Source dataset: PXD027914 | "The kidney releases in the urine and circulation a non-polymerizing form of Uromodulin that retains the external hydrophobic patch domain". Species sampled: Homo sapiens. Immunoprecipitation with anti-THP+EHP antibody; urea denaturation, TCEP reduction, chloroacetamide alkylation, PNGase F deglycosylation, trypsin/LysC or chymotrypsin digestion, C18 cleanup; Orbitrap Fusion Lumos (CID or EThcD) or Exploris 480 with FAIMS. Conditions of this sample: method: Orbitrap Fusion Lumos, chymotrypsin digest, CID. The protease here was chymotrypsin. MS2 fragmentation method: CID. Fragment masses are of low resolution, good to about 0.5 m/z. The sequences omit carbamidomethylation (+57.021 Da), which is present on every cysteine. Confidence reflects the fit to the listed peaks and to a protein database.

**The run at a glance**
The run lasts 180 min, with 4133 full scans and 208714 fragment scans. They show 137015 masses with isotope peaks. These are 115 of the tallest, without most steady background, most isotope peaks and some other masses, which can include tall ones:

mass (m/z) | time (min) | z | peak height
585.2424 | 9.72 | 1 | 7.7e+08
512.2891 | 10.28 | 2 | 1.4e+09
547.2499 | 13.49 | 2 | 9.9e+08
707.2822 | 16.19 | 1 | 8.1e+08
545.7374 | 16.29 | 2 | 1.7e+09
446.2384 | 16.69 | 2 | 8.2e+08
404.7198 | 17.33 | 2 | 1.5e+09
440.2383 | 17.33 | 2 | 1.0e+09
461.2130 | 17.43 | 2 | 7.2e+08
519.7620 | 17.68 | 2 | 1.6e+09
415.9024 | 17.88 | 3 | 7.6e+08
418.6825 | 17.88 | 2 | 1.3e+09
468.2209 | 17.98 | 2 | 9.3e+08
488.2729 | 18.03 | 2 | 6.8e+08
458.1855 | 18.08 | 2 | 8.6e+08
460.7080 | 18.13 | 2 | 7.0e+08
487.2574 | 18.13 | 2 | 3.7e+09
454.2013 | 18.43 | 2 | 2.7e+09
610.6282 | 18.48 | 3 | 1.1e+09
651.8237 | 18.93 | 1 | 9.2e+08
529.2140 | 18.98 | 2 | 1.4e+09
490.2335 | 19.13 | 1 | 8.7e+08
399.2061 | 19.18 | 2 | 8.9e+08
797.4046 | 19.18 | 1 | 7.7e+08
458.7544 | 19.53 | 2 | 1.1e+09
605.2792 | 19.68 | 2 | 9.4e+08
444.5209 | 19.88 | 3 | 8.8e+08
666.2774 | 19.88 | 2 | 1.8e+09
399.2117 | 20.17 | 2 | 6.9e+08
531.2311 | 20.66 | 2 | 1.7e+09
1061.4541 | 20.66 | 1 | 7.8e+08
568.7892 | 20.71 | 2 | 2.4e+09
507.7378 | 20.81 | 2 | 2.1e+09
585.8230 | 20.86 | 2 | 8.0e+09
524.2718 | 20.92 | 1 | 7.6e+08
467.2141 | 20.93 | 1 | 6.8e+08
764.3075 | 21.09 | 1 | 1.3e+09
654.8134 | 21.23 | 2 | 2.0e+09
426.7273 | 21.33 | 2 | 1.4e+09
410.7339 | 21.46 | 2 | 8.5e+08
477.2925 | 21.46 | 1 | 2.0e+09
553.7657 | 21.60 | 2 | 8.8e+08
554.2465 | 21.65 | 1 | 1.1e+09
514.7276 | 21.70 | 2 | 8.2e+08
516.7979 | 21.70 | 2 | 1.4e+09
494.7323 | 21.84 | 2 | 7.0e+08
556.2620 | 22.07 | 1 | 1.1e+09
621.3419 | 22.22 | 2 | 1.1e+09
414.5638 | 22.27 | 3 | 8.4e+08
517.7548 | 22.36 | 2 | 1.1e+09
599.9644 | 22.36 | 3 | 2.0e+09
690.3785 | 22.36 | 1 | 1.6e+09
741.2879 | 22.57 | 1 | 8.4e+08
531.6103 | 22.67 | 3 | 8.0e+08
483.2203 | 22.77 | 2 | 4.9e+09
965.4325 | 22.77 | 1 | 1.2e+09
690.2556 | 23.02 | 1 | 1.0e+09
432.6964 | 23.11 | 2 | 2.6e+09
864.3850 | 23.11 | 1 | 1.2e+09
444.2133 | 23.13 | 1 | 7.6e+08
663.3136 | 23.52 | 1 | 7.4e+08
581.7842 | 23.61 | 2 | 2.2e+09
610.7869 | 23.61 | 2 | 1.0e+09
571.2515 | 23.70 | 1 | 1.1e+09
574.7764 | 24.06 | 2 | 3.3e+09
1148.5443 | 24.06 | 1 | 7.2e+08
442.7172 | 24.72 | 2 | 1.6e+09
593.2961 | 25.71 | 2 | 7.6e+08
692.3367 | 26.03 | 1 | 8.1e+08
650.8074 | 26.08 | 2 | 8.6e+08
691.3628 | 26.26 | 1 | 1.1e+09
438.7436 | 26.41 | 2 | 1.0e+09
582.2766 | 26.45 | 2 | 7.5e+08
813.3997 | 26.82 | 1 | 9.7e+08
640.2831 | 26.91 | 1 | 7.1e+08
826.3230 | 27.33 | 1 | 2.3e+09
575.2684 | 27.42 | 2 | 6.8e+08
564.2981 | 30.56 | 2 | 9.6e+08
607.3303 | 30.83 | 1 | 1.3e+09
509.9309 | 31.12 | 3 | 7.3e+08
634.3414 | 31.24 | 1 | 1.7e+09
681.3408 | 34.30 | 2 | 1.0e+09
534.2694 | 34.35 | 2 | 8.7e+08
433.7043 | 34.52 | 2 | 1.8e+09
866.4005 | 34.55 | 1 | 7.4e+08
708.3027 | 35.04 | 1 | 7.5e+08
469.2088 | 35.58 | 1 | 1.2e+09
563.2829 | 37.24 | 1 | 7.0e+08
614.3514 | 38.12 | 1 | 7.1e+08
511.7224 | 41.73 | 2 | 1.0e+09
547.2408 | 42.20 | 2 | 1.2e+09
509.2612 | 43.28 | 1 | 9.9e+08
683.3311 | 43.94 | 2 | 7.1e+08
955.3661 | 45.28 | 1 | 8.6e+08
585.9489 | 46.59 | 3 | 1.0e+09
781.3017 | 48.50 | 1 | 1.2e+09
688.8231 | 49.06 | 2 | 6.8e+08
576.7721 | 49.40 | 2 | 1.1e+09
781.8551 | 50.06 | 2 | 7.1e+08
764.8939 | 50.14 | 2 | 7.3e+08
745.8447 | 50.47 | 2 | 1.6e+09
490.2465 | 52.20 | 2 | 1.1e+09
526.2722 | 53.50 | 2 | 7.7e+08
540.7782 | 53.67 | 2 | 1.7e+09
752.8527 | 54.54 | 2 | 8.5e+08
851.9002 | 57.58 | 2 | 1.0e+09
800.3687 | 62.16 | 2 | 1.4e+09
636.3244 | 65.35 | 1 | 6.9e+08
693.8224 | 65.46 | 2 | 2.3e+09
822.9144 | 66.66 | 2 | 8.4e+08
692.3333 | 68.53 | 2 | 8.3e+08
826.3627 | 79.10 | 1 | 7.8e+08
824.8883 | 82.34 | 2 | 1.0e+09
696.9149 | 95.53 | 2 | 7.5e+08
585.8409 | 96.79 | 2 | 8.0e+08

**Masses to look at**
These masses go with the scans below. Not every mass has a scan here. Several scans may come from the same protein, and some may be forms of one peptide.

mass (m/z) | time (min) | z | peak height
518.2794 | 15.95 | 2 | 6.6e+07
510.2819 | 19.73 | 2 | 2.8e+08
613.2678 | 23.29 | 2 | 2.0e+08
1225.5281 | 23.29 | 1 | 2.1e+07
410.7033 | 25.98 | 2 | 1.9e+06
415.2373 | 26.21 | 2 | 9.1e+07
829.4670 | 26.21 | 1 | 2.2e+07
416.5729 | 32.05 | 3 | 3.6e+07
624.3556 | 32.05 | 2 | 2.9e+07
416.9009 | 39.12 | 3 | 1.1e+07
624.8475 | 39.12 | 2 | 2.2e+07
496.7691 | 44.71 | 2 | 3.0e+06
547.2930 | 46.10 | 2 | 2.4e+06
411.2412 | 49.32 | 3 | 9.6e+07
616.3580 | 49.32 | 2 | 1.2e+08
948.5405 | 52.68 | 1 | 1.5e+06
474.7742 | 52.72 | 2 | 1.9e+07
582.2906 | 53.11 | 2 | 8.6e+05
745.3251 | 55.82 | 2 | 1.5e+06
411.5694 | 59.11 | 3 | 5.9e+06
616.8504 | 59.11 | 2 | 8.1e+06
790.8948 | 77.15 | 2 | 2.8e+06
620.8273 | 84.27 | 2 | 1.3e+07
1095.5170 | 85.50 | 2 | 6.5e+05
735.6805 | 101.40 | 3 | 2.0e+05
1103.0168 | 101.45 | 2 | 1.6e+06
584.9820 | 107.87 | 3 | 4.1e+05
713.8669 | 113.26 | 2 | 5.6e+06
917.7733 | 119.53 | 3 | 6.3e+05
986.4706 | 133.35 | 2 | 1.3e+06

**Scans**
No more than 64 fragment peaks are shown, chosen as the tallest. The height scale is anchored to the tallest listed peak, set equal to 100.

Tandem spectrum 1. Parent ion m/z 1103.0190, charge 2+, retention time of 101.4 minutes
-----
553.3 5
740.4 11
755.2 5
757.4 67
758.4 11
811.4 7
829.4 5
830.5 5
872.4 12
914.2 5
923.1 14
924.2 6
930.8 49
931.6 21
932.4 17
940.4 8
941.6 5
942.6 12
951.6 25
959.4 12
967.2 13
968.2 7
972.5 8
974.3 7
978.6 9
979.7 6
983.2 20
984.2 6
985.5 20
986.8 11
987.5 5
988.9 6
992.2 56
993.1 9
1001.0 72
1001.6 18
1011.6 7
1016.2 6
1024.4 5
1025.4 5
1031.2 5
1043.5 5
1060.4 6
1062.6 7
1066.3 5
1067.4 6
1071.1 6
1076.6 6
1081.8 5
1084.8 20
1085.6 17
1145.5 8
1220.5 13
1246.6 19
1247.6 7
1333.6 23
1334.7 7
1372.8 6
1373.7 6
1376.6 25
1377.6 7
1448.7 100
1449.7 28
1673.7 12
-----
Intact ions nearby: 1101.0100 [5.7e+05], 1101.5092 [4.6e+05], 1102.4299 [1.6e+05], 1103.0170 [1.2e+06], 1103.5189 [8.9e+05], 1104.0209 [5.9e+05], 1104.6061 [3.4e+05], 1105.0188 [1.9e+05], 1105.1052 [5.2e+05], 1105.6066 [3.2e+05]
Match: DLIGESTIRCTSDPQGNGVW
Confidence in the match: near certain
From: Complement receptor type 1 (CR1, P17927)
Fragment assignments:
| m/z | ion |
|---|---|
| 757.4 | y7 |
| 872.4 | y8 |
| 959.4 | y9 |
| 1060.4 | y10 |
| 1220.5 | y11 |
| 1376.6 | y12 |
| 829.4 | b8 |
| 985.5 | b9 |
| 1145.5 | b10 |
| 1246.6 | b11 |
| 1333.6 | b12 |
| 1448.7 | b13 |
| 1673.7 | b15 |
| 923.1 | b17^2+ |
| 951.6 | b18^2+ |
| 1001.0 | b19^2+ |
| 740.4 | y7-NH3 |
| 1043.5 | y10-NH3 |
| 811.4 | b8-H2O |
| 758.4 | y7 iso1 |
| 1247.6 | b11 iso1 |
| 1334.7 | b12 iso1 |
| 1377.6 | y12 iso1 |
| 1449.7 | b13 iso1 |

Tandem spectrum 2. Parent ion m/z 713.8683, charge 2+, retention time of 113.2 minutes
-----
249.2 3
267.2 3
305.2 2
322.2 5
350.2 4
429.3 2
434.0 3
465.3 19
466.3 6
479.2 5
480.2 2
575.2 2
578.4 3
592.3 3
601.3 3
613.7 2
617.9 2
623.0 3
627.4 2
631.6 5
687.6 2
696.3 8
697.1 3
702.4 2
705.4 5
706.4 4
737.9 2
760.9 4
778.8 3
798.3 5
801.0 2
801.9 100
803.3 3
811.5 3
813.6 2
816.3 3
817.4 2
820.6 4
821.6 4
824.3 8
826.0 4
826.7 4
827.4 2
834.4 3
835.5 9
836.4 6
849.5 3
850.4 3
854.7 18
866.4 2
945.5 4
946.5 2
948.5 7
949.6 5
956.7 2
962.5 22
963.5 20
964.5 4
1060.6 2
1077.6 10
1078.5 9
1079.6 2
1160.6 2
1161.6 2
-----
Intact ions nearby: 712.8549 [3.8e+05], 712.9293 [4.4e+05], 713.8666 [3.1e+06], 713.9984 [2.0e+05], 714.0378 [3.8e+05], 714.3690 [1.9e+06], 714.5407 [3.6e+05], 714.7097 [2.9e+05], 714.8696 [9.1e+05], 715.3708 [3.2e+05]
Match: WYEIEKIPTTF
Confidence in the match: near certain
From: Apolipoprotein D (APOD, P05090)
Fragment assignments:
| m/z | ion |
|---|---|
| 267.2 | y2 |
| 465.3 | y4 |
| 578.4 | y5 |
| 835.5 | y7 |
| 948.5 | y8 |
| 1077.6 | y9 |
| 479.2 | b3 |
| 592.3 | b4 |
| 849.5 | b6 |
| 962.5 | b7 |
| 1160.6 | b9 |
| 249.2 | y2-H2O |
| 945.5 | b7-NH3 |
| 322.2 | a2 |
| 466.3 | y4 iso1 |
| 480.2 | b3 iso1 |
| 836.4 | y7 iso1 |
| 946.5 | b7-NH3 iso1 |

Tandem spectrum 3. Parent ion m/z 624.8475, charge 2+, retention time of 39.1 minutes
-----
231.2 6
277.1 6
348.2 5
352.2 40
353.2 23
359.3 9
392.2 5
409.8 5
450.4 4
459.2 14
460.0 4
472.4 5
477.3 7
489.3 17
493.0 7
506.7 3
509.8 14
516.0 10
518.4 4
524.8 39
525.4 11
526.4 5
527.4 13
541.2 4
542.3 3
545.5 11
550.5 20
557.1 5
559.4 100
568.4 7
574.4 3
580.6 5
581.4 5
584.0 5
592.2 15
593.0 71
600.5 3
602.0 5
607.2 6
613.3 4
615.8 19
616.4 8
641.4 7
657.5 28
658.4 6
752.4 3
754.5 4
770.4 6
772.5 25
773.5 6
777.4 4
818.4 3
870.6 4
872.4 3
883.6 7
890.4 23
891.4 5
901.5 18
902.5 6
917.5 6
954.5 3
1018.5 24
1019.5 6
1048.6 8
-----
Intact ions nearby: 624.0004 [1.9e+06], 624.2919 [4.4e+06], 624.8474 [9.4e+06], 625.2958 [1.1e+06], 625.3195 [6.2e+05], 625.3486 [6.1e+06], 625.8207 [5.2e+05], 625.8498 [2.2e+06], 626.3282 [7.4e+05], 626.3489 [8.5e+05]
Match: SLM(ox)EN(deam)GKIKVL
Confidence in the match: near certain
From: Apolipoprotein D (APOD, P05090)
Fragment assignments:
| m/z | ion |
|---|---|
| 231.2 | y2 |
| 359.3 | y3 |
| 472.4 | y4 |
| 600.5 | y5 |
| 657.5 | y6 |
| 772.5 | y7 |
| 901.5 | y8 |
| 1048.6 | y9 |
| 524.8 | y9^2+ |
| 581.4 | y10^2+ |
| 348.2 | b3 |
| 477.3 | b4 |
| 592.2 | b5 |
| 777.4 | b7 |
| 890.4 | b8 |
| 1018.5 | b9 |
| 509.8 | b9^2+ |
| 559.4 | b10^2+ |
| 754.5 | y7-H2O |
| 883.6 | y8-H2O |
| 516.0 | y9-H2O^2+ |
| 459.2 | b4-H2O |
| 872.4 | b8-H2O |
| 615.8 | precursor-H2O^2+ |
| 658.4 | y6 iso1 |
| 773.5 | y7 iso1 |
| 891.4 | b8 iso1 |
| 902.5 | y8 iso1 |
| 1019.5 | b9 iso1 |

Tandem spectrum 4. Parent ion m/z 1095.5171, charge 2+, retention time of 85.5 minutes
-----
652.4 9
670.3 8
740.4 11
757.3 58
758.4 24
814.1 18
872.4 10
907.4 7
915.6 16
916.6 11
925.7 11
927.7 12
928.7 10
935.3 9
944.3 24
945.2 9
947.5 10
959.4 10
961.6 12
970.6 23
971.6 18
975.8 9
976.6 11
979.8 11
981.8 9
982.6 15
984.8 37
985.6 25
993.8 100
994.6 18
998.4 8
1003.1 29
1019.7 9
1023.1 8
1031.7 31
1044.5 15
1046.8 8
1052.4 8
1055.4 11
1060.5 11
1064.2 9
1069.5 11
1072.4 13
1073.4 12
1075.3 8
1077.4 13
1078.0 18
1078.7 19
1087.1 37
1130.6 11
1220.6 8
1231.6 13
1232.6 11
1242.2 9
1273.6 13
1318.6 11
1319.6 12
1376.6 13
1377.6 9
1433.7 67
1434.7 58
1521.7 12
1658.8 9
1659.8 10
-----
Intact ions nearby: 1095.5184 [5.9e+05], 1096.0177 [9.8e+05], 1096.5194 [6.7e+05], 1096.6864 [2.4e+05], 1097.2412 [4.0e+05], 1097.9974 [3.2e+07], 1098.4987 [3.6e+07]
Match: NLIGESSIRCTSDPQGNGVW
Confidence in the match: near certain
From: Complement receptor type 1 (CR1, P17927)
Fragment assignments:
| m/z | ion |
|---|---|
| 757.3 | y7 |
| 872.4 | y8 |
| 959.4 | y9 |
| 1060.5 | y10 |
| 1220.6 | y11 |
| 1376.6 | y12 |
| 925.7 | y17^2+ |
| 970.6 | b9 |
| 1130.6 | b10 |
| 1231.6 | b11 |
| 1318.6 | b12 |
| 1433.7 | b13 |
| 1658.8 | b15 |
| 993.8 | b19^2+ |
| 758.4 | y7 iso1 |
| 1232.6 | b11 iso1 |
| 1377.6 | y12 iso1 |
| 1434.7 | b13 iso1 |
| 1659.8 | b15 iso1 |

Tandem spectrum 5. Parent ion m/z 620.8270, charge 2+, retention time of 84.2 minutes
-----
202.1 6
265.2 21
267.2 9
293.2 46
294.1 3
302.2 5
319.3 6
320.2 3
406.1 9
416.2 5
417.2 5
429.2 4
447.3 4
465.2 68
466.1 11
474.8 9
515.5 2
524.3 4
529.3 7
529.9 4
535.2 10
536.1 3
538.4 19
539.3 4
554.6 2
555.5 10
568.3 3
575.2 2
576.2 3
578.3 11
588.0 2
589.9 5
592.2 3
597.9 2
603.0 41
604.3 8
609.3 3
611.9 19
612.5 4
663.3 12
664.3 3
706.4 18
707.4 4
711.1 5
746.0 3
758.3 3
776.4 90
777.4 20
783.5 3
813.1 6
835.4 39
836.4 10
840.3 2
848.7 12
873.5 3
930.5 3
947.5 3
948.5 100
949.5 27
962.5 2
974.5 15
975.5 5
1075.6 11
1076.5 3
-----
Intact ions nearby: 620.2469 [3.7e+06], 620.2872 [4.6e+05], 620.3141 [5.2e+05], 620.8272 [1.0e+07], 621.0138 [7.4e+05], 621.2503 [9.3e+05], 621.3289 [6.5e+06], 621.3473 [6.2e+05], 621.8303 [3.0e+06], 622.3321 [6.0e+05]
Compared with scan 2, this peptide measures about 186.08 Da lighter. Recurring here: scan 2's y2, y4, y5, y7 and y8. Shifted by that mass: scan 2's b3 to 293.2 (b2 here), b4 to 406.1 (b3 here), b6 to 663.3 (b5 here), b7 to 776.4 (b6 here), b9 to 974.5 (b8 here).
Match: YEIEKIPTTF
Confidence in the match: near certain
From: Apolipoprotein D (APOD, P05090)
Fragment assignments:
| m/z | ion |
|---|---|
| 267.2 | y2 |
| 465.2 | y4 |
| 578.3 | y5 |
| 706.4 | y6 |
| 835.4 | y7 |
| 948.5 | y8 |
| 474.8 | y8^2+ |
| 293.2 | b2 |
| 406.1 | b3 |
| 535.2 | b4 |
| 663.3 | b5 |
| 776.4 | b6 |
| 873.5 | b7 |
| 974.5 | b8 |
| 1075.6 | b9 |
| 538.4 | b9^2+ |
| 447.3 | y4-H2O |
| 930.5 | y8-H2O |
| 758.3 | b6-H2O |
| 265.2 | a2 |
| 611.9 | precursor-H2O^2+ |
| 466.1 | y4 iso1 |
| 536.1 | b4 iso1 |
| 664.3 | b5 iso1 |
| 707.4 | y6 iso1 |
| 777.4 | b6 iso1 |
| 836.4 | y7 iso1 |
| 949.5 | y8 iso1 |
| 975.5 | b8 iso1 |
| 1076.5 | b9 iso1 |

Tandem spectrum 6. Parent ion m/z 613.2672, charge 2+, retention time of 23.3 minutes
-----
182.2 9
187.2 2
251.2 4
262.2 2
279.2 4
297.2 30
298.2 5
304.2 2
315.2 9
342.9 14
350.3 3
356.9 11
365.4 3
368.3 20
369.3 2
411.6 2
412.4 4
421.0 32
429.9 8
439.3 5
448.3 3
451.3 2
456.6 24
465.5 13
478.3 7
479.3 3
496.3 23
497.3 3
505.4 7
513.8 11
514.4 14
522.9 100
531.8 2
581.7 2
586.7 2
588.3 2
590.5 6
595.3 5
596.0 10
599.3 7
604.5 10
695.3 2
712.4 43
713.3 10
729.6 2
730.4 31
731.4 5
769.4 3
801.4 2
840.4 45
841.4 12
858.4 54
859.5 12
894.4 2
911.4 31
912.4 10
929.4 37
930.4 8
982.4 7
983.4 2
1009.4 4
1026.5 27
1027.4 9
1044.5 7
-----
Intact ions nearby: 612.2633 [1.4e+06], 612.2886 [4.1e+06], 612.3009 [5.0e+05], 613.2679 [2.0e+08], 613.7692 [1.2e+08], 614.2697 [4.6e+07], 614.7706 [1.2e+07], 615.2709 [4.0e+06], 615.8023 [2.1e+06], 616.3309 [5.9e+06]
Match: ENGRCIQAN(deam)Y
Confidence in the match: near certain
From: Apolipoprotein D (APOD, P05090)
Fragment assignments:
| m/z | ion |
|---|---|
| 182.2 | y1 |
| 297.2 | y2 |
| 368.3 | y3 |
| 496.3 | y4 |
| 769.4 | y6 |
| 982.4 | y8 |
| 730.4 | b6 |
| 858.4 | b7 |
| 929.4 | b8 |
| 465.5 | b8^2+ |
| 1044.5 | b9 |
| 522.9 | b9^2+ |
| 279.2 | y2-H2O |
| 350.3 | y3-H2O |
| 478.3 | y4-H2O |
| 439.3 | b4-H2O |
| 599.3 | b5-H2O |
| 712.4 | b6-H2O |
| 840.4 | b7-H2O |
| 911.4 | b8-H2O |
| 1026.5 | b9-H2O |
| 604.5 | precursor-H2O^2+ |
| 369.3 | y3 iso1 |
| 497.3 | y4 iso1 |
| 731.4 | b6 iso1 |
| 841.4 | b7-H2O iso1 |
| 859.5 | b7 iso1 |
| 912.4 | b8-H2O iso1 |
| 930.4 | b8 iso1 |
| 983.4 | y8 iso1 |
| 1027.4 | b9-H2O iso1 |

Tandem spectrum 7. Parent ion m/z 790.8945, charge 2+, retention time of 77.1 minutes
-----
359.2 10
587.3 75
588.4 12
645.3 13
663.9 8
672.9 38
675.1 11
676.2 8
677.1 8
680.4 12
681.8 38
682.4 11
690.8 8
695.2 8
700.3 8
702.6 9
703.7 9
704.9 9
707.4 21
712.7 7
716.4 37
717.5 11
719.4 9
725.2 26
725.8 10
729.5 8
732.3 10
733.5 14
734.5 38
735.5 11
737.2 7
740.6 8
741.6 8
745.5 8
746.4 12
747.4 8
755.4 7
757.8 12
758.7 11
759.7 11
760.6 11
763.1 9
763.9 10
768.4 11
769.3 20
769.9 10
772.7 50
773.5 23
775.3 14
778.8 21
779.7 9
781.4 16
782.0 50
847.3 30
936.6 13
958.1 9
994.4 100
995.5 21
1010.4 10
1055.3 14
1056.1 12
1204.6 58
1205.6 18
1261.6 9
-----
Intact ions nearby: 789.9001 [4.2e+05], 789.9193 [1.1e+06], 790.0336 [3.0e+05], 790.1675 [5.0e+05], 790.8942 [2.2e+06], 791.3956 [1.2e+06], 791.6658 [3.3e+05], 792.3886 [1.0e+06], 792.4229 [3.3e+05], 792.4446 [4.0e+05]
Match: KTQTN(deam)ASDFPIGTSL
Confidence in the match: likely
Other contenders: KTQ(deam)TNASDFPIGTSL, long shot
The peaks do not settle the modification site.
From: Complement receptor type 1 (CR1, P17927)
Fragment assignments for the leading candidate:
| m/z | ion |
|---|---|
| 587.3 | y6 |
| 734.5 | y7 |
| 936.6 | y9 |
| 645.3 | b6 |
| 732.3 | b7 |
| 847.3 | b8 |
| 994.4 | b9 |
| 1204.6 | b11 |
| 1261.6 | b12 |
| 681.8 | b13^2+ |
| 359.2 | y4-H2O |
| 782.0 | precursor-H2O^2+ |
| 588.4 | y6 iso1 |
| 735.5 | y7 iso1 |
| 995.5 | b9 iso1 |

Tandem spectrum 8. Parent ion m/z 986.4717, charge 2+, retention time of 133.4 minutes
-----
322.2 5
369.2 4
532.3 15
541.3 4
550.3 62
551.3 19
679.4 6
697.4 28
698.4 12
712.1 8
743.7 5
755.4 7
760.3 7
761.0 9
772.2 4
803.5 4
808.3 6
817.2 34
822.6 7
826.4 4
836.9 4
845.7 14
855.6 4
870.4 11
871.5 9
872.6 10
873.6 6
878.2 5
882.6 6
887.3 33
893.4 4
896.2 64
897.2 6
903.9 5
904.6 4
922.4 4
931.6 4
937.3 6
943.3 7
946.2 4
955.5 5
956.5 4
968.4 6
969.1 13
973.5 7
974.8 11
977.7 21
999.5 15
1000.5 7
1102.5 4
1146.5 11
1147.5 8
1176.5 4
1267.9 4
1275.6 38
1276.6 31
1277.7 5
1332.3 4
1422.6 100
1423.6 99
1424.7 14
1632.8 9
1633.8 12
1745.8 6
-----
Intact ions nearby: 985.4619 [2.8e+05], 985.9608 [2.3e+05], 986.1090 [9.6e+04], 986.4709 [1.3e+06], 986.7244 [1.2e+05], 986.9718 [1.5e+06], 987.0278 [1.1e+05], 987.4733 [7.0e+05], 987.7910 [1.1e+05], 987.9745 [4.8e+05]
Match: ARPTN(deam)LTDEFEFPIGTY
Confidence in the match: very likely
From: Complement receptor type 1 (CR1, P17927)
Fragment assignments:
| m/z | ion |
|---|---|
| 550.3 | y5 |
| 697.4 | y6 |
| 826.4 | y7 |
| 973.5 | y8 |
| 1102.5 | y9 |
| 541.3 | b5 |
| 755.4 | b7 |
| 870.4 | b8 |
| 999.5 | b9 |
| 1146.5 | b10 |
| 1275.6 | b11 |
| 1422.6 | b12 |
| 712.1 | b12^2+ |
| 760.3 | b13^2+ |
| 1632.8 | b14 |
| 817.2 | b14^2+ |
| 845.7 | b15^2+ |
| 896.2 | b16^2+ |
| 322.2 | y3-H2O |
| 532.3 | y5-H2O |
| 679.4 | y6-H2O |
| 955.5 | y8-H2O |
| 977.7 | precursor-H2O^2+ |
| 551.3 | y5 iso1 |
| 698.4 | y6 iso1 |
| 1000.5 | b9 iso1 |
| 1147.5 | b10 iso1 |
| 1276.6 | b11 iso1 |
| 1423.6 | b12 iso1 |

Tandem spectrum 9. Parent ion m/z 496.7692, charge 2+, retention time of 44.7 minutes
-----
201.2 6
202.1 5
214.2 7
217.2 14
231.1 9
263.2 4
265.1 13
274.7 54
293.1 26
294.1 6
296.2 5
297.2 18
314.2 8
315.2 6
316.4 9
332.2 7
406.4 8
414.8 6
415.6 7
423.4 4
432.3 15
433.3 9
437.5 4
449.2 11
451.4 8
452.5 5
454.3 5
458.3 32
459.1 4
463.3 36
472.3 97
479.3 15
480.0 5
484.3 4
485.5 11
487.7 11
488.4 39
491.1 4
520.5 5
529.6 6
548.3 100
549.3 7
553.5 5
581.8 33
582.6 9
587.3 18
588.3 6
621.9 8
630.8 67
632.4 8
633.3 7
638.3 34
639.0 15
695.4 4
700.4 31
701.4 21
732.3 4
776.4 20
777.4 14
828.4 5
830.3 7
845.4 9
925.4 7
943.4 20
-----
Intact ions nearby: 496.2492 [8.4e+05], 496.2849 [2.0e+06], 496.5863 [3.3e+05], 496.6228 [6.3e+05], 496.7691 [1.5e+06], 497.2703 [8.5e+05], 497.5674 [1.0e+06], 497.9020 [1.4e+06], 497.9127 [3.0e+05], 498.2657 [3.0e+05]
Relative to scan 5, the neutral mass is about 248.12 Da lighter. The peaks in common include that scan's b2 and b6. Shifted by that mass: that scan's y4 to 217.2 (y2 here), y6 to 458.3 (y4 here), y7 to 587.3 (y5 here), y8 to 700.4 (y6 here).
Match: YEIEKIPT
Confidence in the match: near certain
From: Apolipoprotein D (APOD, P05090)
Fragment assignments:
| m/z | ion |
|---|---|
| 217.2 | y2 |
| 458.3 | y4 |
| 587.3 | y5 |
| 700.4 | y6 |
| 293.1 | b2 |
| 776.4 | b6 |
| 265.1 | a2 |
| 406.4 | y7-H2O^2+ or b3 |
| 487.7 | precursor-H2O^2+ |
| 588.3 | y5 iso1 |

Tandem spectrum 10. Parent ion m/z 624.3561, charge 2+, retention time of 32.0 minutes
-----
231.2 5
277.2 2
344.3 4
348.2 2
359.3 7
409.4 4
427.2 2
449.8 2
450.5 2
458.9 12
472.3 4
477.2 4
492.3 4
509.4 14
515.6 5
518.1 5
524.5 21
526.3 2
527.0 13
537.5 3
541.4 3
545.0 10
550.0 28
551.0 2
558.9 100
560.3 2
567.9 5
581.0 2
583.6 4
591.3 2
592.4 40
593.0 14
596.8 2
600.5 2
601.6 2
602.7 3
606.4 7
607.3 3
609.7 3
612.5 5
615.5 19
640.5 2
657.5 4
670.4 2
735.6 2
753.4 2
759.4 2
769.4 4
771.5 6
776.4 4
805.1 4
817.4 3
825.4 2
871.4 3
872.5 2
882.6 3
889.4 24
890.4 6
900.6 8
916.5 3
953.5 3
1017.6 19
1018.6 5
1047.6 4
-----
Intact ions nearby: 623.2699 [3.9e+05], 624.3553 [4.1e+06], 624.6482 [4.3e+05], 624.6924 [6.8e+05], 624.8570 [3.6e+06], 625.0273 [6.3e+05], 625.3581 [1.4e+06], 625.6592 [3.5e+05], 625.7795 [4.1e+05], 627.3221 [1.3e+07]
Against scan 3, this peptide measures about 0.98 Da lighter. Shared peaks include that scan's b4, b9^2+, b10^2+, y2, y3, y4, y6 and y9^2+.
Match: SLM(ox)ENGKIKVL
Confidence in the match: near certain
From: Apolipoprotein D (APOD, P05090)
Fragment assignments:
| m/z | ion |
|---|---|
| 231.2 | y2 |
| 359.3 | y3 |
| 472.3 | y4 |
| 657.5 | y6 |
| 771.5 | y7 |
| 900.6 | y8 |
| 1047.6 | y9 |
| 524.5 | y9^2+ |
| 348.2 | b3 |
| 477.2 | b4 |
| 591.3 | b5 |
| 776.4 | b7 |
| 889.4 | b8 |
| 1017.6 | b9 |
| 509.4 | b9^2+ |
| 558.9 | b10^2+ |
| 640.5 | y6-NH3 |
| 882.6 | y8-H2O |
| 871.4 | b8-H2O |
| 550.0 | b10-H2O^2+ |
| 615.5 | precursor-H2O^2+ |
| 890.4 | b8 iso1 |
| 1018.6 | b9 iso1 |

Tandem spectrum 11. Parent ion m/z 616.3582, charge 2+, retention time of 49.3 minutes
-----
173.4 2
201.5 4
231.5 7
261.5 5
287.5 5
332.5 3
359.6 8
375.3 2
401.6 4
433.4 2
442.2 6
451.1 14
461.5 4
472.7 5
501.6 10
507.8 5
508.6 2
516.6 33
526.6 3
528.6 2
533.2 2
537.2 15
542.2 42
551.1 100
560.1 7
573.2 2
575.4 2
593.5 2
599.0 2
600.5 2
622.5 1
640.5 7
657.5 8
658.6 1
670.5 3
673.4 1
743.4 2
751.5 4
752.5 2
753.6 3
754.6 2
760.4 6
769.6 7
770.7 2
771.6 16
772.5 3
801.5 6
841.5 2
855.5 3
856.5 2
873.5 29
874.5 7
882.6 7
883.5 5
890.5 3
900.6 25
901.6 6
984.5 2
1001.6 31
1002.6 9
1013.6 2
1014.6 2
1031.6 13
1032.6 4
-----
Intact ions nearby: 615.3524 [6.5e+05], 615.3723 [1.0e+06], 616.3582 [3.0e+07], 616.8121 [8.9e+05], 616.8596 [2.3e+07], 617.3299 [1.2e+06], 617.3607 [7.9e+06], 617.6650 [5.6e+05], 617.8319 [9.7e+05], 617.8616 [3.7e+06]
Against scan 10, the neutral mass is about 16.00 Da lighter. Recurring here: scan 10's y6, y7 and y8. Moved by the same mass, divided by the ion's charge: that scan's b5 to 575.4, b7 to 760.4, b8 to 873.5, b9 to 1001.6, b9^2+ to 501.6.
Match: SLMENGKIKVL
Confidence in the match: near certain
From: Apolipoprotein D (APOD, P05090)
Fragment assignments:
| m/z | ion |
|---|---|
| 657.5 | y6 |
| 771.6 | y7 |
| 900.6 | y8 |
| 451.1 | y8^2+ |
| 1031.6 | y9 |
| 516.6 | y9^2+ |
| 575.4 | b5 |
| 760.4 | b7 |
| 873.5 | b8 |
| 1001.6 | b9 |
| 501.6 | b9^2+ |
| 551.1 | b10^2+ |
| 640.5 | y6-NH3 |
| 753.6 | y7-H2O |
| 882.6 | y8-H2O |
| 1013.6 | y9-H2O |
| 1014.6 | y9-NH3 |
| 743.4 | b7-NH3 |
| 855.5 | b8-H2O |
| 984.5 | b9-NH3 |
| 658.6 | y6 iso1 |
| 772.5 | y7 iso1 |
| 874.5 | b8 iso1 |
| 901.6 | y8 iso1 |
| 1002.6 | b9 iso1 |
| 1032.6 | y9 iso1 |

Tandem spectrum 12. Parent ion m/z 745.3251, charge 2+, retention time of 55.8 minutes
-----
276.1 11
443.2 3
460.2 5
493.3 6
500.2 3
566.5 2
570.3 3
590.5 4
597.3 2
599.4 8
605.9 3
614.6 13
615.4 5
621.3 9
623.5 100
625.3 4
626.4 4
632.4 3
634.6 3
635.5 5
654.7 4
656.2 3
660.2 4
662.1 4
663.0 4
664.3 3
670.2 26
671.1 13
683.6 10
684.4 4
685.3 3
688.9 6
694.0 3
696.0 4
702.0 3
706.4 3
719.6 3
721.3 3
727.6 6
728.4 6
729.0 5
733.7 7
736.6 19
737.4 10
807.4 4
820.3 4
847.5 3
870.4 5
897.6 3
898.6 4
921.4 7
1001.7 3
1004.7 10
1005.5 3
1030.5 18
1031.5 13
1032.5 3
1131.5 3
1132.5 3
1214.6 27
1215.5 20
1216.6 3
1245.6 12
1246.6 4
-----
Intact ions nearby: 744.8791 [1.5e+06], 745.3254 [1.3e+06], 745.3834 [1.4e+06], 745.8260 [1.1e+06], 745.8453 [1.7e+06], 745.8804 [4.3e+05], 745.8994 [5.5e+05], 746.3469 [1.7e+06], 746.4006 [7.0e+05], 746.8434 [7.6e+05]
Match: DNETPICDRIPC
Confidence in the match: near certain
From: Complement receptor type 1 (CR1, P17927)
Fragment assignments:
| m/z | ion |
|---|---|
| 276.1 | y2 |
| 660.2 | y5 |
| 820.3 | y6 |
| 1030.5 | y8 |
| 1131.5 | y9 |
| 460.2 | b4 |
| 670.2 | b6 |
| 1214.6 | b10 |
| 443.2 | b4-NH3 |
| 736.6 | precursor-H2O^2+ |
| 671.1 | b6 iso1 |
| 1031.5 | y8 iso1 |
| 1215.5 | b10 iso1 |

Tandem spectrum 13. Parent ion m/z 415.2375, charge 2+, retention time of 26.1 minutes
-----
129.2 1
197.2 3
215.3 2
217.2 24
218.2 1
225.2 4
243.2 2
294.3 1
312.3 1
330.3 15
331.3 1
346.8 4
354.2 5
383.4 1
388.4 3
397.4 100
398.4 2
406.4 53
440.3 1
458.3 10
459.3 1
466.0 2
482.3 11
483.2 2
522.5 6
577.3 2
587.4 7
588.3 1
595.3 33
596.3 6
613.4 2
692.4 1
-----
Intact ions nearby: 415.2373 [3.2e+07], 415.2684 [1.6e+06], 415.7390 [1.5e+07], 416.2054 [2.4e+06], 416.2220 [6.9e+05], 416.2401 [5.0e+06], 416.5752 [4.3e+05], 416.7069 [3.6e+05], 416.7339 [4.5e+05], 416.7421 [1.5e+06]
Compared with scan 9, the neutral mass is about 163.06 Da lighter. Shared peaks include scan 9's y2, y4 and y5.
Match: EIEKIPT
Confidence in the match: near certain
From: Apolipoprotein D (APOD, P05090)
Fragment assignments:
| m/z | ion |
|---|---|
| 217.2 | y2 |
| 330.3 | y3 |
| 458.3 | y4 |
| 587.4 | y5 |
| 225.2 | b2-H2O |
| 354.2 | b3-H2O |
| 482.3 | b4-H2O |
| 595.3 | b5-H2O |
| 406.4 | precursor-H2O^2+ |
| 459.3 | y4 iso1 |
| 588.3 | y5 iso1 |

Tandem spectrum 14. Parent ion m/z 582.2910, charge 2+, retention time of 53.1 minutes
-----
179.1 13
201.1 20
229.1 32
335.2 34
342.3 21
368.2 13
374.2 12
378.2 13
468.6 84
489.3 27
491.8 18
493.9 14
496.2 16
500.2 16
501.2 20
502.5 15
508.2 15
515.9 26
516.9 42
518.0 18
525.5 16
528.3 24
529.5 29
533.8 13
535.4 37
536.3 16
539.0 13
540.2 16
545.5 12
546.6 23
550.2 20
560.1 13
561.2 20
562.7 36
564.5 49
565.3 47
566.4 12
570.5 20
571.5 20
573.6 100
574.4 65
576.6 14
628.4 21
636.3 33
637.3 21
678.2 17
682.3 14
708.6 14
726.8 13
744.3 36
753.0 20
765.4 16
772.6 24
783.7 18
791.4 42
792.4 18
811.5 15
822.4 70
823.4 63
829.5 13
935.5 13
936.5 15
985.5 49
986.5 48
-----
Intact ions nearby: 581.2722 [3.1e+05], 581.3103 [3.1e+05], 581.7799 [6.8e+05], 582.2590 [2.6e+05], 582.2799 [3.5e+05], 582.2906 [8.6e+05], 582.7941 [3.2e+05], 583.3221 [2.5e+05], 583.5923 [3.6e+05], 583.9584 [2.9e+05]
Against scan 1, the neutral mass is about 1041.46 Da lighter. The peaks in common include that scan's b8 and b9. Moved by the same mass: that scan's y11 to 179.1 (y1 here), y12 to 335.2 (y2 here).
Match: DLIGESTIRC
Confidence in the match: near certain
From: Complement receptor type 1 (CR1, P17927)
Fragment assignments:
| m/z | ion |
|---|---|
| 179.1 | y1 |
| 335.2 | y2 |
| 636.3 | y5 |
| 765.4 | y6 |
| 822.4 | y7 |
| 935.5 | y8 |
| 229.1 | b2 |
| 342.3 | b3 |
| 528.3 | b5 |
| 829.5 | b8 |
| 985.5 | b9 |
| 811.5 | b8-H2O |
| 201.1 | a2 |
| 573.6 | precursor-H2O^2+ |

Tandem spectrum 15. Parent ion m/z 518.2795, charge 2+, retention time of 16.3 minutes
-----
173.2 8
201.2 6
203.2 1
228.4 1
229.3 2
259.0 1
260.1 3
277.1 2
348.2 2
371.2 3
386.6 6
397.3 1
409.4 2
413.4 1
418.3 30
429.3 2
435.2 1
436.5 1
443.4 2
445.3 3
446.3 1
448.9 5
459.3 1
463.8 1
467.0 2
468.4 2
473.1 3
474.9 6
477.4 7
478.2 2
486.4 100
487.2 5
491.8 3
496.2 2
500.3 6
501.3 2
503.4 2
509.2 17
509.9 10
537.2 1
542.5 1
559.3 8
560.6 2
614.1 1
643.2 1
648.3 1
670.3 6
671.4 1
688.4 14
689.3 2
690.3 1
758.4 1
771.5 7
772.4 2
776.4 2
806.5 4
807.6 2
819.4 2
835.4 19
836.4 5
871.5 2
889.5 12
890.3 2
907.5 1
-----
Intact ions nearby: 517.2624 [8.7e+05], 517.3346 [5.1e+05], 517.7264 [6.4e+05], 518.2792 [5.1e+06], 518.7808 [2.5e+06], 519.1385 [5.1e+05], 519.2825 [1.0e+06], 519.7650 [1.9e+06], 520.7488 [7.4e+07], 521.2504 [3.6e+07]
Compared with scan 10, this peptide measures about 212.15 Da lighter. Recurring here: that scan's b7 and b8. Shifted by that mass: that scan's y4 to 260.1 (y2 here), y6 to 445.3 (y4 here), y7 to 559.3 (y5 here), y8 to 688.4 (y6 here), y9 to 835.4 (y7 here).
Match: SLM(ox)ENGKIK
Confidence in the match: near certain
From: Apolipoprotein D (APOD, P05090)
Fragment assignments:
| m/z | ion |
|---|---|
| 260.1 | y2 |
| 445.3 | y4 |
| 559.3 | y5 |
| 688.4 | y6 |
| 835.4 | y7 |
| 418.3 | y7^2+ |
| 474.9 | y8^2+ |
| 201.2 | b2 |
| 776.4 | b7 |
| 889.5 | b8 |
| 371.2 | y3-NH3 |
| 670.3 | y6-H2O |
| 173.2 | a2 |
| 509.2 | precursor-H2O^2+ |
| 689.3 | y6 iso1 |
| 836.4 | y7 iso1 |
| 890.3 | b8 iso1 |

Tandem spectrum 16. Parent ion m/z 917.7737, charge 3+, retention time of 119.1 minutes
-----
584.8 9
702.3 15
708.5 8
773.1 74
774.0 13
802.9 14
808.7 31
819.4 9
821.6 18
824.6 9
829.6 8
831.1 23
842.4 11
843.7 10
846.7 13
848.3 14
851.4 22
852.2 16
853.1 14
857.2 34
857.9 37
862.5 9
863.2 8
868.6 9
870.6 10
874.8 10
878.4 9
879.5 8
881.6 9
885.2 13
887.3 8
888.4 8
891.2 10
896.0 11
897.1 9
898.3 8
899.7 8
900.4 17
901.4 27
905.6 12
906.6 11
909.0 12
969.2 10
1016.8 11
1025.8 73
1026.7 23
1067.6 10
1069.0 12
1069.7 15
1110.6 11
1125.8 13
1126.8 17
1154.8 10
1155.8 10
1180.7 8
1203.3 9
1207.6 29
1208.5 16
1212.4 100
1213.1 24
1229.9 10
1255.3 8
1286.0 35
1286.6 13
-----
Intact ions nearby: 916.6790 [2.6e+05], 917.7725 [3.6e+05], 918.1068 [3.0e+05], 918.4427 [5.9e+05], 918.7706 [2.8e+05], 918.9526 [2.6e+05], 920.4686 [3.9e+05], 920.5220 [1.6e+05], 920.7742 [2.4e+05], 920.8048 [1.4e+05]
Match: DKKAPICEIISCEPPPTISNGDFY
Confidence in the match: near certain
From: Complement receptor type 1 (CR1, P17927)
Fragment assignments:
| m/z | ion |
|---|---|
| 702.3 | y6 |
| 1110.6 | y10 |
| 1207.6 | y11 |
| 584.8 | b10^2+ |
| 708.5 | b12^2+ |
| 773.1 | b13^2+ |
| 821.6 | b14^2+ |
| 969.2 | b17^2+ |
| 1025.8 | b18^2+ |
| 1069.0 | b19^2+ |
| 1154.8 | b21^2+ |
| 1212.4 | b22^2+ |
| 808.7 | b22^3+ |
| 1286.0 | b23^2+ |
| 857.9 | b23^3+ |
| 1208.5 | y11 iso1 |

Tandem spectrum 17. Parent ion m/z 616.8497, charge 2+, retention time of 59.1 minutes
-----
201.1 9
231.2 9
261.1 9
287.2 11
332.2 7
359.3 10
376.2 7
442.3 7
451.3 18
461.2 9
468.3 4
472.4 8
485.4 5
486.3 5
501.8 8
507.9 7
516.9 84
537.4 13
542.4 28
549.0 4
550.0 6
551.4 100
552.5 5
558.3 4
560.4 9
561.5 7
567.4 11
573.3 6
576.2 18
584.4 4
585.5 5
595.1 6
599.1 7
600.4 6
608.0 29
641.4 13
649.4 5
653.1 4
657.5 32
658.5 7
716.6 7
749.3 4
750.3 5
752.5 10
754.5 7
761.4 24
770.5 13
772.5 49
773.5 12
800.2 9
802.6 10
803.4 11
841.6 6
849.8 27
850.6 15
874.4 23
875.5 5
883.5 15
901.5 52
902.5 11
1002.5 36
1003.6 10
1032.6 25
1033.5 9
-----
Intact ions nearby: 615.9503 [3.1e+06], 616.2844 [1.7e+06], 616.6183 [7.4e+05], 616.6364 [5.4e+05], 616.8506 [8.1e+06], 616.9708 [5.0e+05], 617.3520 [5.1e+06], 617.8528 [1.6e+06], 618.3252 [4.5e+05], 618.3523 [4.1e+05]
Relative to scan 11, the neutral mass is about 0.98 Da heavier. Shared peaks include scan 11's b9^2+, b10^2+, y6, y8^2+ and y9^2+.
Match: SLMEN(deam)GKIKVL
Confidence in the match: near certain
From: Apolipoprotein D (APOD, P05090)
Fragment assignments:
| m/z | ion |
|---|---|
| 231.2 | y2 |
| 359.3 | y3 |
| 472.4 | y4 |
| 657.5 | y6 |
| 772.5 | y7 |
| 901.5 | y8 |
| 451.3 | y8^2+ |
| 1032.6 | y9 |
| 516.9 | y9^2+ |
| 573.3 | y10^2+ |
| 201.1 | b2 |
| 332.2 | b3 |
| 461.2 | b4 |
| 576.2 | b5 |
| 761.4 | b7 |
| 874.4 | b8 |
| 1002.5 | b9 |
| 501.8 | b9^2+ |
| 551.4 | b10^2+ |
| 754.5 | y7-H2O |
| 883.5 | y8-H2O |
| 442.3 | y8-H2O^2+ |
| 558.3 | b5-H2O |
| 608.0 | precursor-H2O^2+ |
| 658.5 | y6 iso1 |
| 773.5 | y7 iso1 |
| 875.5 | b8 iso1 |
| 902.5 | y8 iso1 |
| 1003.6 | b9 iso1 |
| 1033.5 | y9 iso1 |

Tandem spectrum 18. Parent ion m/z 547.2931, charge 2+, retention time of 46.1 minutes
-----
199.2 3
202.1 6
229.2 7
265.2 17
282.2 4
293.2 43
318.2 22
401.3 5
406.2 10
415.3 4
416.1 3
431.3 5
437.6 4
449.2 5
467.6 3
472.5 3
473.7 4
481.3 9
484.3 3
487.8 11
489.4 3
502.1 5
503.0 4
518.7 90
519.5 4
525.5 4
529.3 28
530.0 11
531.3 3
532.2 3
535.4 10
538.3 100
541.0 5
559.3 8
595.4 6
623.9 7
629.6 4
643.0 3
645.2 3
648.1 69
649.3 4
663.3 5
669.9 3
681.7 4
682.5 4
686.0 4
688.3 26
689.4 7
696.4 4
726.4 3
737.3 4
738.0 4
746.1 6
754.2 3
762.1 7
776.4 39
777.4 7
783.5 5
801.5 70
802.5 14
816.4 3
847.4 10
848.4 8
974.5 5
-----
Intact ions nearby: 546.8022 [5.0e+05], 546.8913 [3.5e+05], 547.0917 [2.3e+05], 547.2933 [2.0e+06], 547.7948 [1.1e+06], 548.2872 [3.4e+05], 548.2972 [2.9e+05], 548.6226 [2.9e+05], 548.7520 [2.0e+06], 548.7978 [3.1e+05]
Compared with scan 9, the neutral mass is about 101.05 Da heavier. Recurring here: scan 9's b2 and b6. Moved by the same mass: scan 9's y2 to 318.2 (y3 here), y4 to 559.3 (y5 here), y5 to 688.3 (y6 here), y6 to 801.5 (y7 here).
Match: YEIEKIPTT
Confidence in the match: near certain
From: Apolipoprotein D (APOD, P05090)
Fragment assignments:
| m/z | ion |
|---|---|
| 318.2 | y3 |
| 431.3 | y4 |
| 559.3 | y5 |
| 688.3 | y6 |
| 801.5 | y7 |
| 293.2 | b2 |
| 406.2 | b3 |
| 535.4 | b4 |
| 663.3 | b5 |
| 776.4 | b6 |
| 974.5 | b8 |
| 487.8 | b8^2+ |
| 783.5 | y7-H2O |
| 265.2 | a2 |
| 538.3 | precursor-H2O^2+ |
| 689.4 | y6 iso1 |
| 777.4 | b6 iso1 |
| 802.5 | y7 iso1 |

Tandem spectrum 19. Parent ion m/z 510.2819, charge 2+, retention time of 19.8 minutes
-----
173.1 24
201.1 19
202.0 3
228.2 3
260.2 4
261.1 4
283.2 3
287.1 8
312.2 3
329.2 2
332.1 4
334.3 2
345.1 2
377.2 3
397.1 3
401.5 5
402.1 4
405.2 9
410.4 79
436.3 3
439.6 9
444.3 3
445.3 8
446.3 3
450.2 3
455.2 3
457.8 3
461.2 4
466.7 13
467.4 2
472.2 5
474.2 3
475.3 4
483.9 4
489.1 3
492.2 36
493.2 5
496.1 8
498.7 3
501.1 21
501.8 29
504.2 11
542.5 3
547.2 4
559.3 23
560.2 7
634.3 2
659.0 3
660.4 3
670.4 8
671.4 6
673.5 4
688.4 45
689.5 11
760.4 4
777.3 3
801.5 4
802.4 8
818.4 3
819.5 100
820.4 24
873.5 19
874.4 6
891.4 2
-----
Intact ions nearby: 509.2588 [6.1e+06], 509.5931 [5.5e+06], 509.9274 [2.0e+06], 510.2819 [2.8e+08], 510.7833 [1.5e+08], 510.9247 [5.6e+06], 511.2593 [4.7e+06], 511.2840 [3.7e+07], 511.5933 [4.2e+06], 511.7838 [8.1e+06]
Compared with scan 15, this peptide measures about 16.00 Da lighter. Shared peaks include scan 15's b2, y2, y4, y5 and y6. Shifted by that mass, divided by the ion's charge: scan 15's b7 to 760.4, b8 to 873.5, y7 to 819.5, y7^2+ to 410.4, y8^2+ to 466.7.
Match: SLMENGKIK
Confidence in the match: near certain
From: Apolipoprotein D (APOD, P05090)
Fragment assignments:
| m/z | ion |
|---|---|
| 260.2 | y2 |
| 445.3 | y4 |
| 559.3 | y5 |
| 688.4 | y6 |
| 819.5 | y7 |
| 410.4 | y7^2+ |
| 466.7 | y8^2+ |
| 201.1 | b2 |
| 332.1 | b3 |
| 461.2 | b4 |
| 760.4 | b7 |
| 873.5 | b8 |
| 670.4 | y6-H2O |
| 801.5 | y7-H2O |
| 802.4 | y7-NH3 |
| 173.1 | a2 |
| 501.1 | precursor-H2O^2+ |
| 446.3 | y4 iso1 |
| 560.2 | y5 iso1 |
| 689.5 | y6 iso1 |
| 820.4 | y7 iso1 |
| 874.4 | b8 iso1 |

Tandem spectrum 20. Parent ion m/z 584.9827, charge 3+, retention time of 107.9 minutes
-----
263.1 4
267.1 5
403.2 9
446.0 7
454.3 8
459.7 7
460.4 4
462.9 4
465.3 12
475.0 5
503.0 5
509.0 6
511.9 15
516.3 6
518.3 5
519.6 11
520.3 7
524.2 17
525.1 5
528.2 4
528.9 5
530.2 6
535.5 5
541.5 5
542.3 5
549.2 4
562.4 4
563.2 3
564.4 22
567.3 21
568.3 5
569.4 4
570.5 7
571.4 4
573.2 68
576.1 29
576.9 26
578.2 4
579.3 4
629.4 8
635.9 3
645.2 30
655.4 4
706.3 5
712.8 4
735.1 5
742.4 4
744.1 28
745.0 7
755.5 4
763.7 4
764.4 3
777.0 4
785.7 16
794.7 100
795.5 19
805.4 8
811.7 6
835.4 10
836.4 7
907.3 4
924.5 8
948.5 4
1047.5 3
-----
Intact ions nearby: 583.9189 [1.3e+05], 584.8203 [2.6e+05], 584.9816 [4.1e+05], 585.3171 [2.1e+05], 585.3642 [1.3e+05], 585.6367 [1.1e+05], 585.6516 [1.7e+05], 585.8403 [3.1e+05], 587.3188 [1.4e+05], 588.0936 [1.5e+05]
Against scan 2, this peptide measures about 326.20 Da heavier. Shared peaks include scan 2's y2, y4, y5, y7 and y8. Shifted by that mass: scan 2's b3 to 805.4 (b6 here).
Match: LGRWYEIEKIPTTF
Confidence in the match: near certain
From: Apolipoprotein D (APOD, P05090)
Fragment assignments:
| m/z | ion |
|---|---|
| 267.1 | y2 |
| 465.3 | y4 |
| 578.2 | y5 |
| 706.3 | y6 |
| 835.4 | y7 |
| 948.5 | y8 |
| 475.0 | y8^2+ |
| 805.4 | b6 |
| 403.2 | b6^2+ |
| 459.7 | b7^2+ |
| 1047.5 | b8 |
| 645.2 | b10^2+ |
| 744.1 | b12^2+ |
| 794.7 | b13^2+ |
| 785.7 | b13-H2O^2+ |
| 524.2 | b8^2+ or b13-H2O^3+ |
| 836.4 | y7 iso1 |

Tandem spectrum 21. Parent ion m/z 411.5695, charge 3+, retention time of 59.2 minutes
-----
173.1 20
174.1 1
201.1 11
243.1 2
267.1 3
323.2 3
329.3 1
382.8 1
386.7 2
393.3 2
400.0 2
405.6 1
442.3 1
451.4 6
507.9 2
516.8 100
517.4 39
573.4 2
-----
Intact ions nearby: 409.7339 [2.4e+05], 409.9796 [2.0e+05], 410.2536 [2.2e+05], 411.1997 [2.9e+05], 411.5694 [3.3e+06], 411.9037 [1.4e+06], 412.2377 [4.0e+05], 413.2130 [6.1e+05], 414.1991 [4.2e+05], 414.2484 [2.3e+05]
The same neutral mass as scan 17, in a different charge state and at about the same time. Recurring here: that scan's b2, y8^2+, y9^2+ and y10^2+.
Match: SLMEN(deam)GKIKVL
Confidence in the match: very likely
From: Apolipoprotein D (APOD, P05090)
Fragment assignments:
| m/z | ion |
|---|---|
| 451.4 | y8^2+ |
| 516.8 | y9^2+ |
| 573.4 | y10^2+ |
| 201.1 | b2 |
| 173.1 | a2 |

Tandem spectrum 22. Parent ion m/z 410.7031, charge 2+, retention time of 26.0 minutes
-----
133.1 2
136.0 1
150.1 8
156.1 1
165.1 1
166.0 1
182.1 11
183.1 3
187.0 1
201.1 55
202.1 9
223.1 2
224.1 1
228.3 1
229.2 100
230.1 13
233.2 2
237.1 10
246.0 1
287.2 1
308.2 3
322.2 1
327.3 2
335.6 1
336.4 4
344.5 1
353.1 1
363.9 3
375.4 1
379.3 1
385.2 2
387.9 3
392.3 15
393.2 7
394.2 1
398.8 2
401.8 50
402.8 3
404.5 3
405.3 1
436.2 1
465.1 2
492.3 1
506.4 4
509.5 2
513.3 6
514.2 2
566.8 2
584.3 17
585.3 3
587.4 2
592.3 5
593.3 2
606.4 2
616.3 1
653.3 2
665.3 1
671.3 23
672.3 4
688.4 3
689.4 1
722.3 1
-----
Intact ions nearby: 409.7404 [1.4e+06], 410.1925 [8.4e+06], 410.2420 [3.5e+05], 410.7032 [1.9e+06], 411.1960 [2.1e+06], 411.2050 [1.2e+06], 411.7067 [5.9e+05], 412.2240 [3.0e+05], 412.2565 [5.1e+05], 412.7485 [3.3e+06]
Match: DLRGAASM
Confidence in the match: near certain
From: Complement receptor type 1 (CR1, P17927)
Fragment assignments:
| m/z | ion |
|---|---|
| 150.1 | y1 |
| 237.1 | y2 |
| 308.2 | y3 |
| 592.3 | y6 |
| 229.2 | b2 |
| 513.3 | b5 |
| 584.3 | b6 |
| 671.3 | b7 |
| 688.4 | y7-NH3 |
| 201.1 | a2 |
| 401.8 | precursor-H2O^2+ |
| 514.2 | b5 iso1 |
| 585.3 | b6 iso1 |
| 593.3 | y6 iso1 |
| 672.3 | b7 iso1 |
| 689.4 | y7-NH3 iso1 |

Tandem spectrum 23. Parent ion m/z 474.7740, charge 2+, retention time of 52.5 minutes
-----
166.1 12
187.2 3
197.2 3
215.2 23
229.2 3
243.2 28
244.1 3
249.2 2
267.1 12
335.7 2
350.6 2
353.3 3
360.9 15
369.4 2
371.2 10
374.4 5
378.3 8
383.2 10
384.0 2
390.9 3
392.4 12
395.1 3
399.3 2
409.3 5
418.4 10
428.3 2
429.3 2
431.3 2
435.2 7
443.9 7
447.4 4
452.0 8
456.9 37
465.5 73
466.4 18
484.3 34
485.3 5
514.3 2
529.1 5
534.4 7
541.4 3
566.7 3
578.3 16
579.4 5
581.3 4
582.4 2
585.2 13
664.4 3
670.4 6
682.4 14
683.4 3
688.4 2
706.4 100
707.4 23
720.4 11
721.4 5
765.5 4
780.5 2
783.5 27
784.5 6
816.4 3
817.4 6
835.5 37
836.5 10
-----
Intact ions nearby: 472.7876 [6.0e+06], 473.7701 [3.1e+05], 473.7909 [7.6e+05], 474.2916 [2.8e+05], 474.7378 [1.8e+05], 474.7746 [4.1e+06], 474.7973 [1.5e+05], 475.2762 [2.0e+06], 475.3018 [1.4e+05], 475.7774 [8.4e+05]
Compared with scan 5, this peptide measures about 292.11 Da lighter. Recurring here: scan 5's y2, y5, y6 and y7. Shifted by that mass: scan 5's b4 to 243.2 (b2 here), b5 to 371.2 (b3 here), b6 to 484.3 (b4 here), b7 to 581.3 (b5 here), b8 to 682.4 (b6 here).
Match: IEKIPTTF
Confidence in the match: near certain
From: Apolipoprotein D (APOD, P05090)
Fragment assignments:
| m/z | ion |
|---|---|
| 166.1 | y1 |
| 267.1 | y2 |
| 578.3 | y5 |
| 706.4 | y6 |
| 835.5 | y7 |
| 418.4 | y7^2+ |
| 243.2 | b2 |
| 371.2 | b3 |
| 484.3 | b4 |
| 581.3 | b5 |
| 682.4 | b6 |
| 783.5 | b7 |
| 392.4 | b7^2+ |
| 249.2 | y2-H2O |
| 688.4 | y6-H2O |
| 817.4 | y7-H2O |
| 353.3 | b3-H2O |
| 664.4 | b6-H2O |
| 765.5 | b7-H2O |
| 215.2 | a2 |
| 485.3 | b4 iso1 |
| 579.4 | y5 iso1 |
| 683.4 | b6 iso1 |
| 707.4 | y6 iso1 |
| 784.5 | b7 iso1 |
| 836.5 | y7 iso1 |

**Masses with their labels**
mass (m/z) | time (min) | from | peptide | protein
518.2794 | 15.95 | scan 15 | SLM(ox)ENGKIK | APOD
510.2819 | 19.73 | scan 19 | SLMENGKIK | APOD
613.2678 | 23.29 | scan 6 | ENGRCIQAN(deam)Y | APOD
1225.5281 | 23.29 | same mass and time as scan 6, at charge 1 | ENGRCIQAN(deam)Y | APOD
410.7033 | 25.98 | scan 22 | DLRGAASM | CR1
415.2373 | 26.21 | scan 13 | EIEKIPT | APOD
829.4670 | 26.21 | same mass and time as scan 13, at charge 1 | EIEKIPT | APOD
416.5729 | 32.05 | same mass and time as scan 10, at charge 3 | SLM(ox)ENGKIKVL | APOD
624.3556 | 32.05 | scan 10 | SLM(ox)ENGKIKVL | APOD
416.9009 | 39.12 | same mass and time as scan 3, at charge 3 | SLM(ox)EN(deam)GKIKVL | APOD
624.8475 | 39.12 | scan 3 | SLM(ox)EN(deam)GKIKVL | APOD
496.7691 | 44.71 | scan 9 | YEIEKIPT | APOD
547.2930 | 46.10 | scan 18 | YEIEKIPTT | APOD
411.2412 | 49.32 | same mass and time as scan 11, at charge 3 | SLMENGKIKVL | APOD
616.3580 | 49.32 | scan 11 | SLMENGKIKVL | APOD
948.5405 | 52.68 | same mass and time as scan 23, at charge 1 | IEKIPTTF | APOD
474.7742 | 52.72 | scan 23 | IEKIPTTF | APOD
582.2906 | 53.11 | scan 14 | DLIGESTIRC | CR1
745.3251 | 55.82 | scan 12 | DNETPICDRIPC | CR1
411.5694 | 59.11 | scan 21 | SLMEN(deam)GKIKVL | APOD
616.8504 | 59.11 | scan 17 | SLMEN(deam)GKIKVL | APOD
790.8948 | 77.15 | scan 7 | KTQTN(deam)ASDFPIGTSL (site uncertain) | CR1
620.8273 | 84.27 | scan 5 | YEIEKIPTTF | APOD
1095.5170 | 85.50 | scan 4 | NLIGESSIRCTSDPQGNGVW | CR1
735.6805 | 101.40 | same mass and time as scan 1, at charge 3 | DLIGESTIRCTSDPQGNGVW | CR1
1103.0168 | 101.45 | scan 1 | DLIGESTIRCTSDPQGNGVW | CR1
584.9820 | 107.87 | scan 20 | LGRWYEIEKIPTTF | APOD
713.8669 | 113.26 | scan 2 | WYEIEKIPTTF | APOD
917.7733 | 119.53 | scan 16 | DKKAPICEIISCEPPPTISNGDFY | CR1
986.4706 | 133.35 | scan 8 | ARPTN(deam)LTDEFEFPIGTY | CR1

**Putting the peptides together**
- Scans 1, 4, 7, 8, 12, 14, 16 and 22: 8 peptides of Complement receptor type 1 (CR1, P17927). These scans cover residues 52-68, 155-166, 331-338, 461-480, 505-519, 1508-1531 and 1814-1833 of its 2039 residues.
- Scans 2, 3, 5, 6, 9, 10, 11, 13, 15, 17, 18, 19, 20, 21 and 23: 10 peptides of Apolipoprotein D (APOD, P05090). These scans cover residues 43-77 of its 189 residues.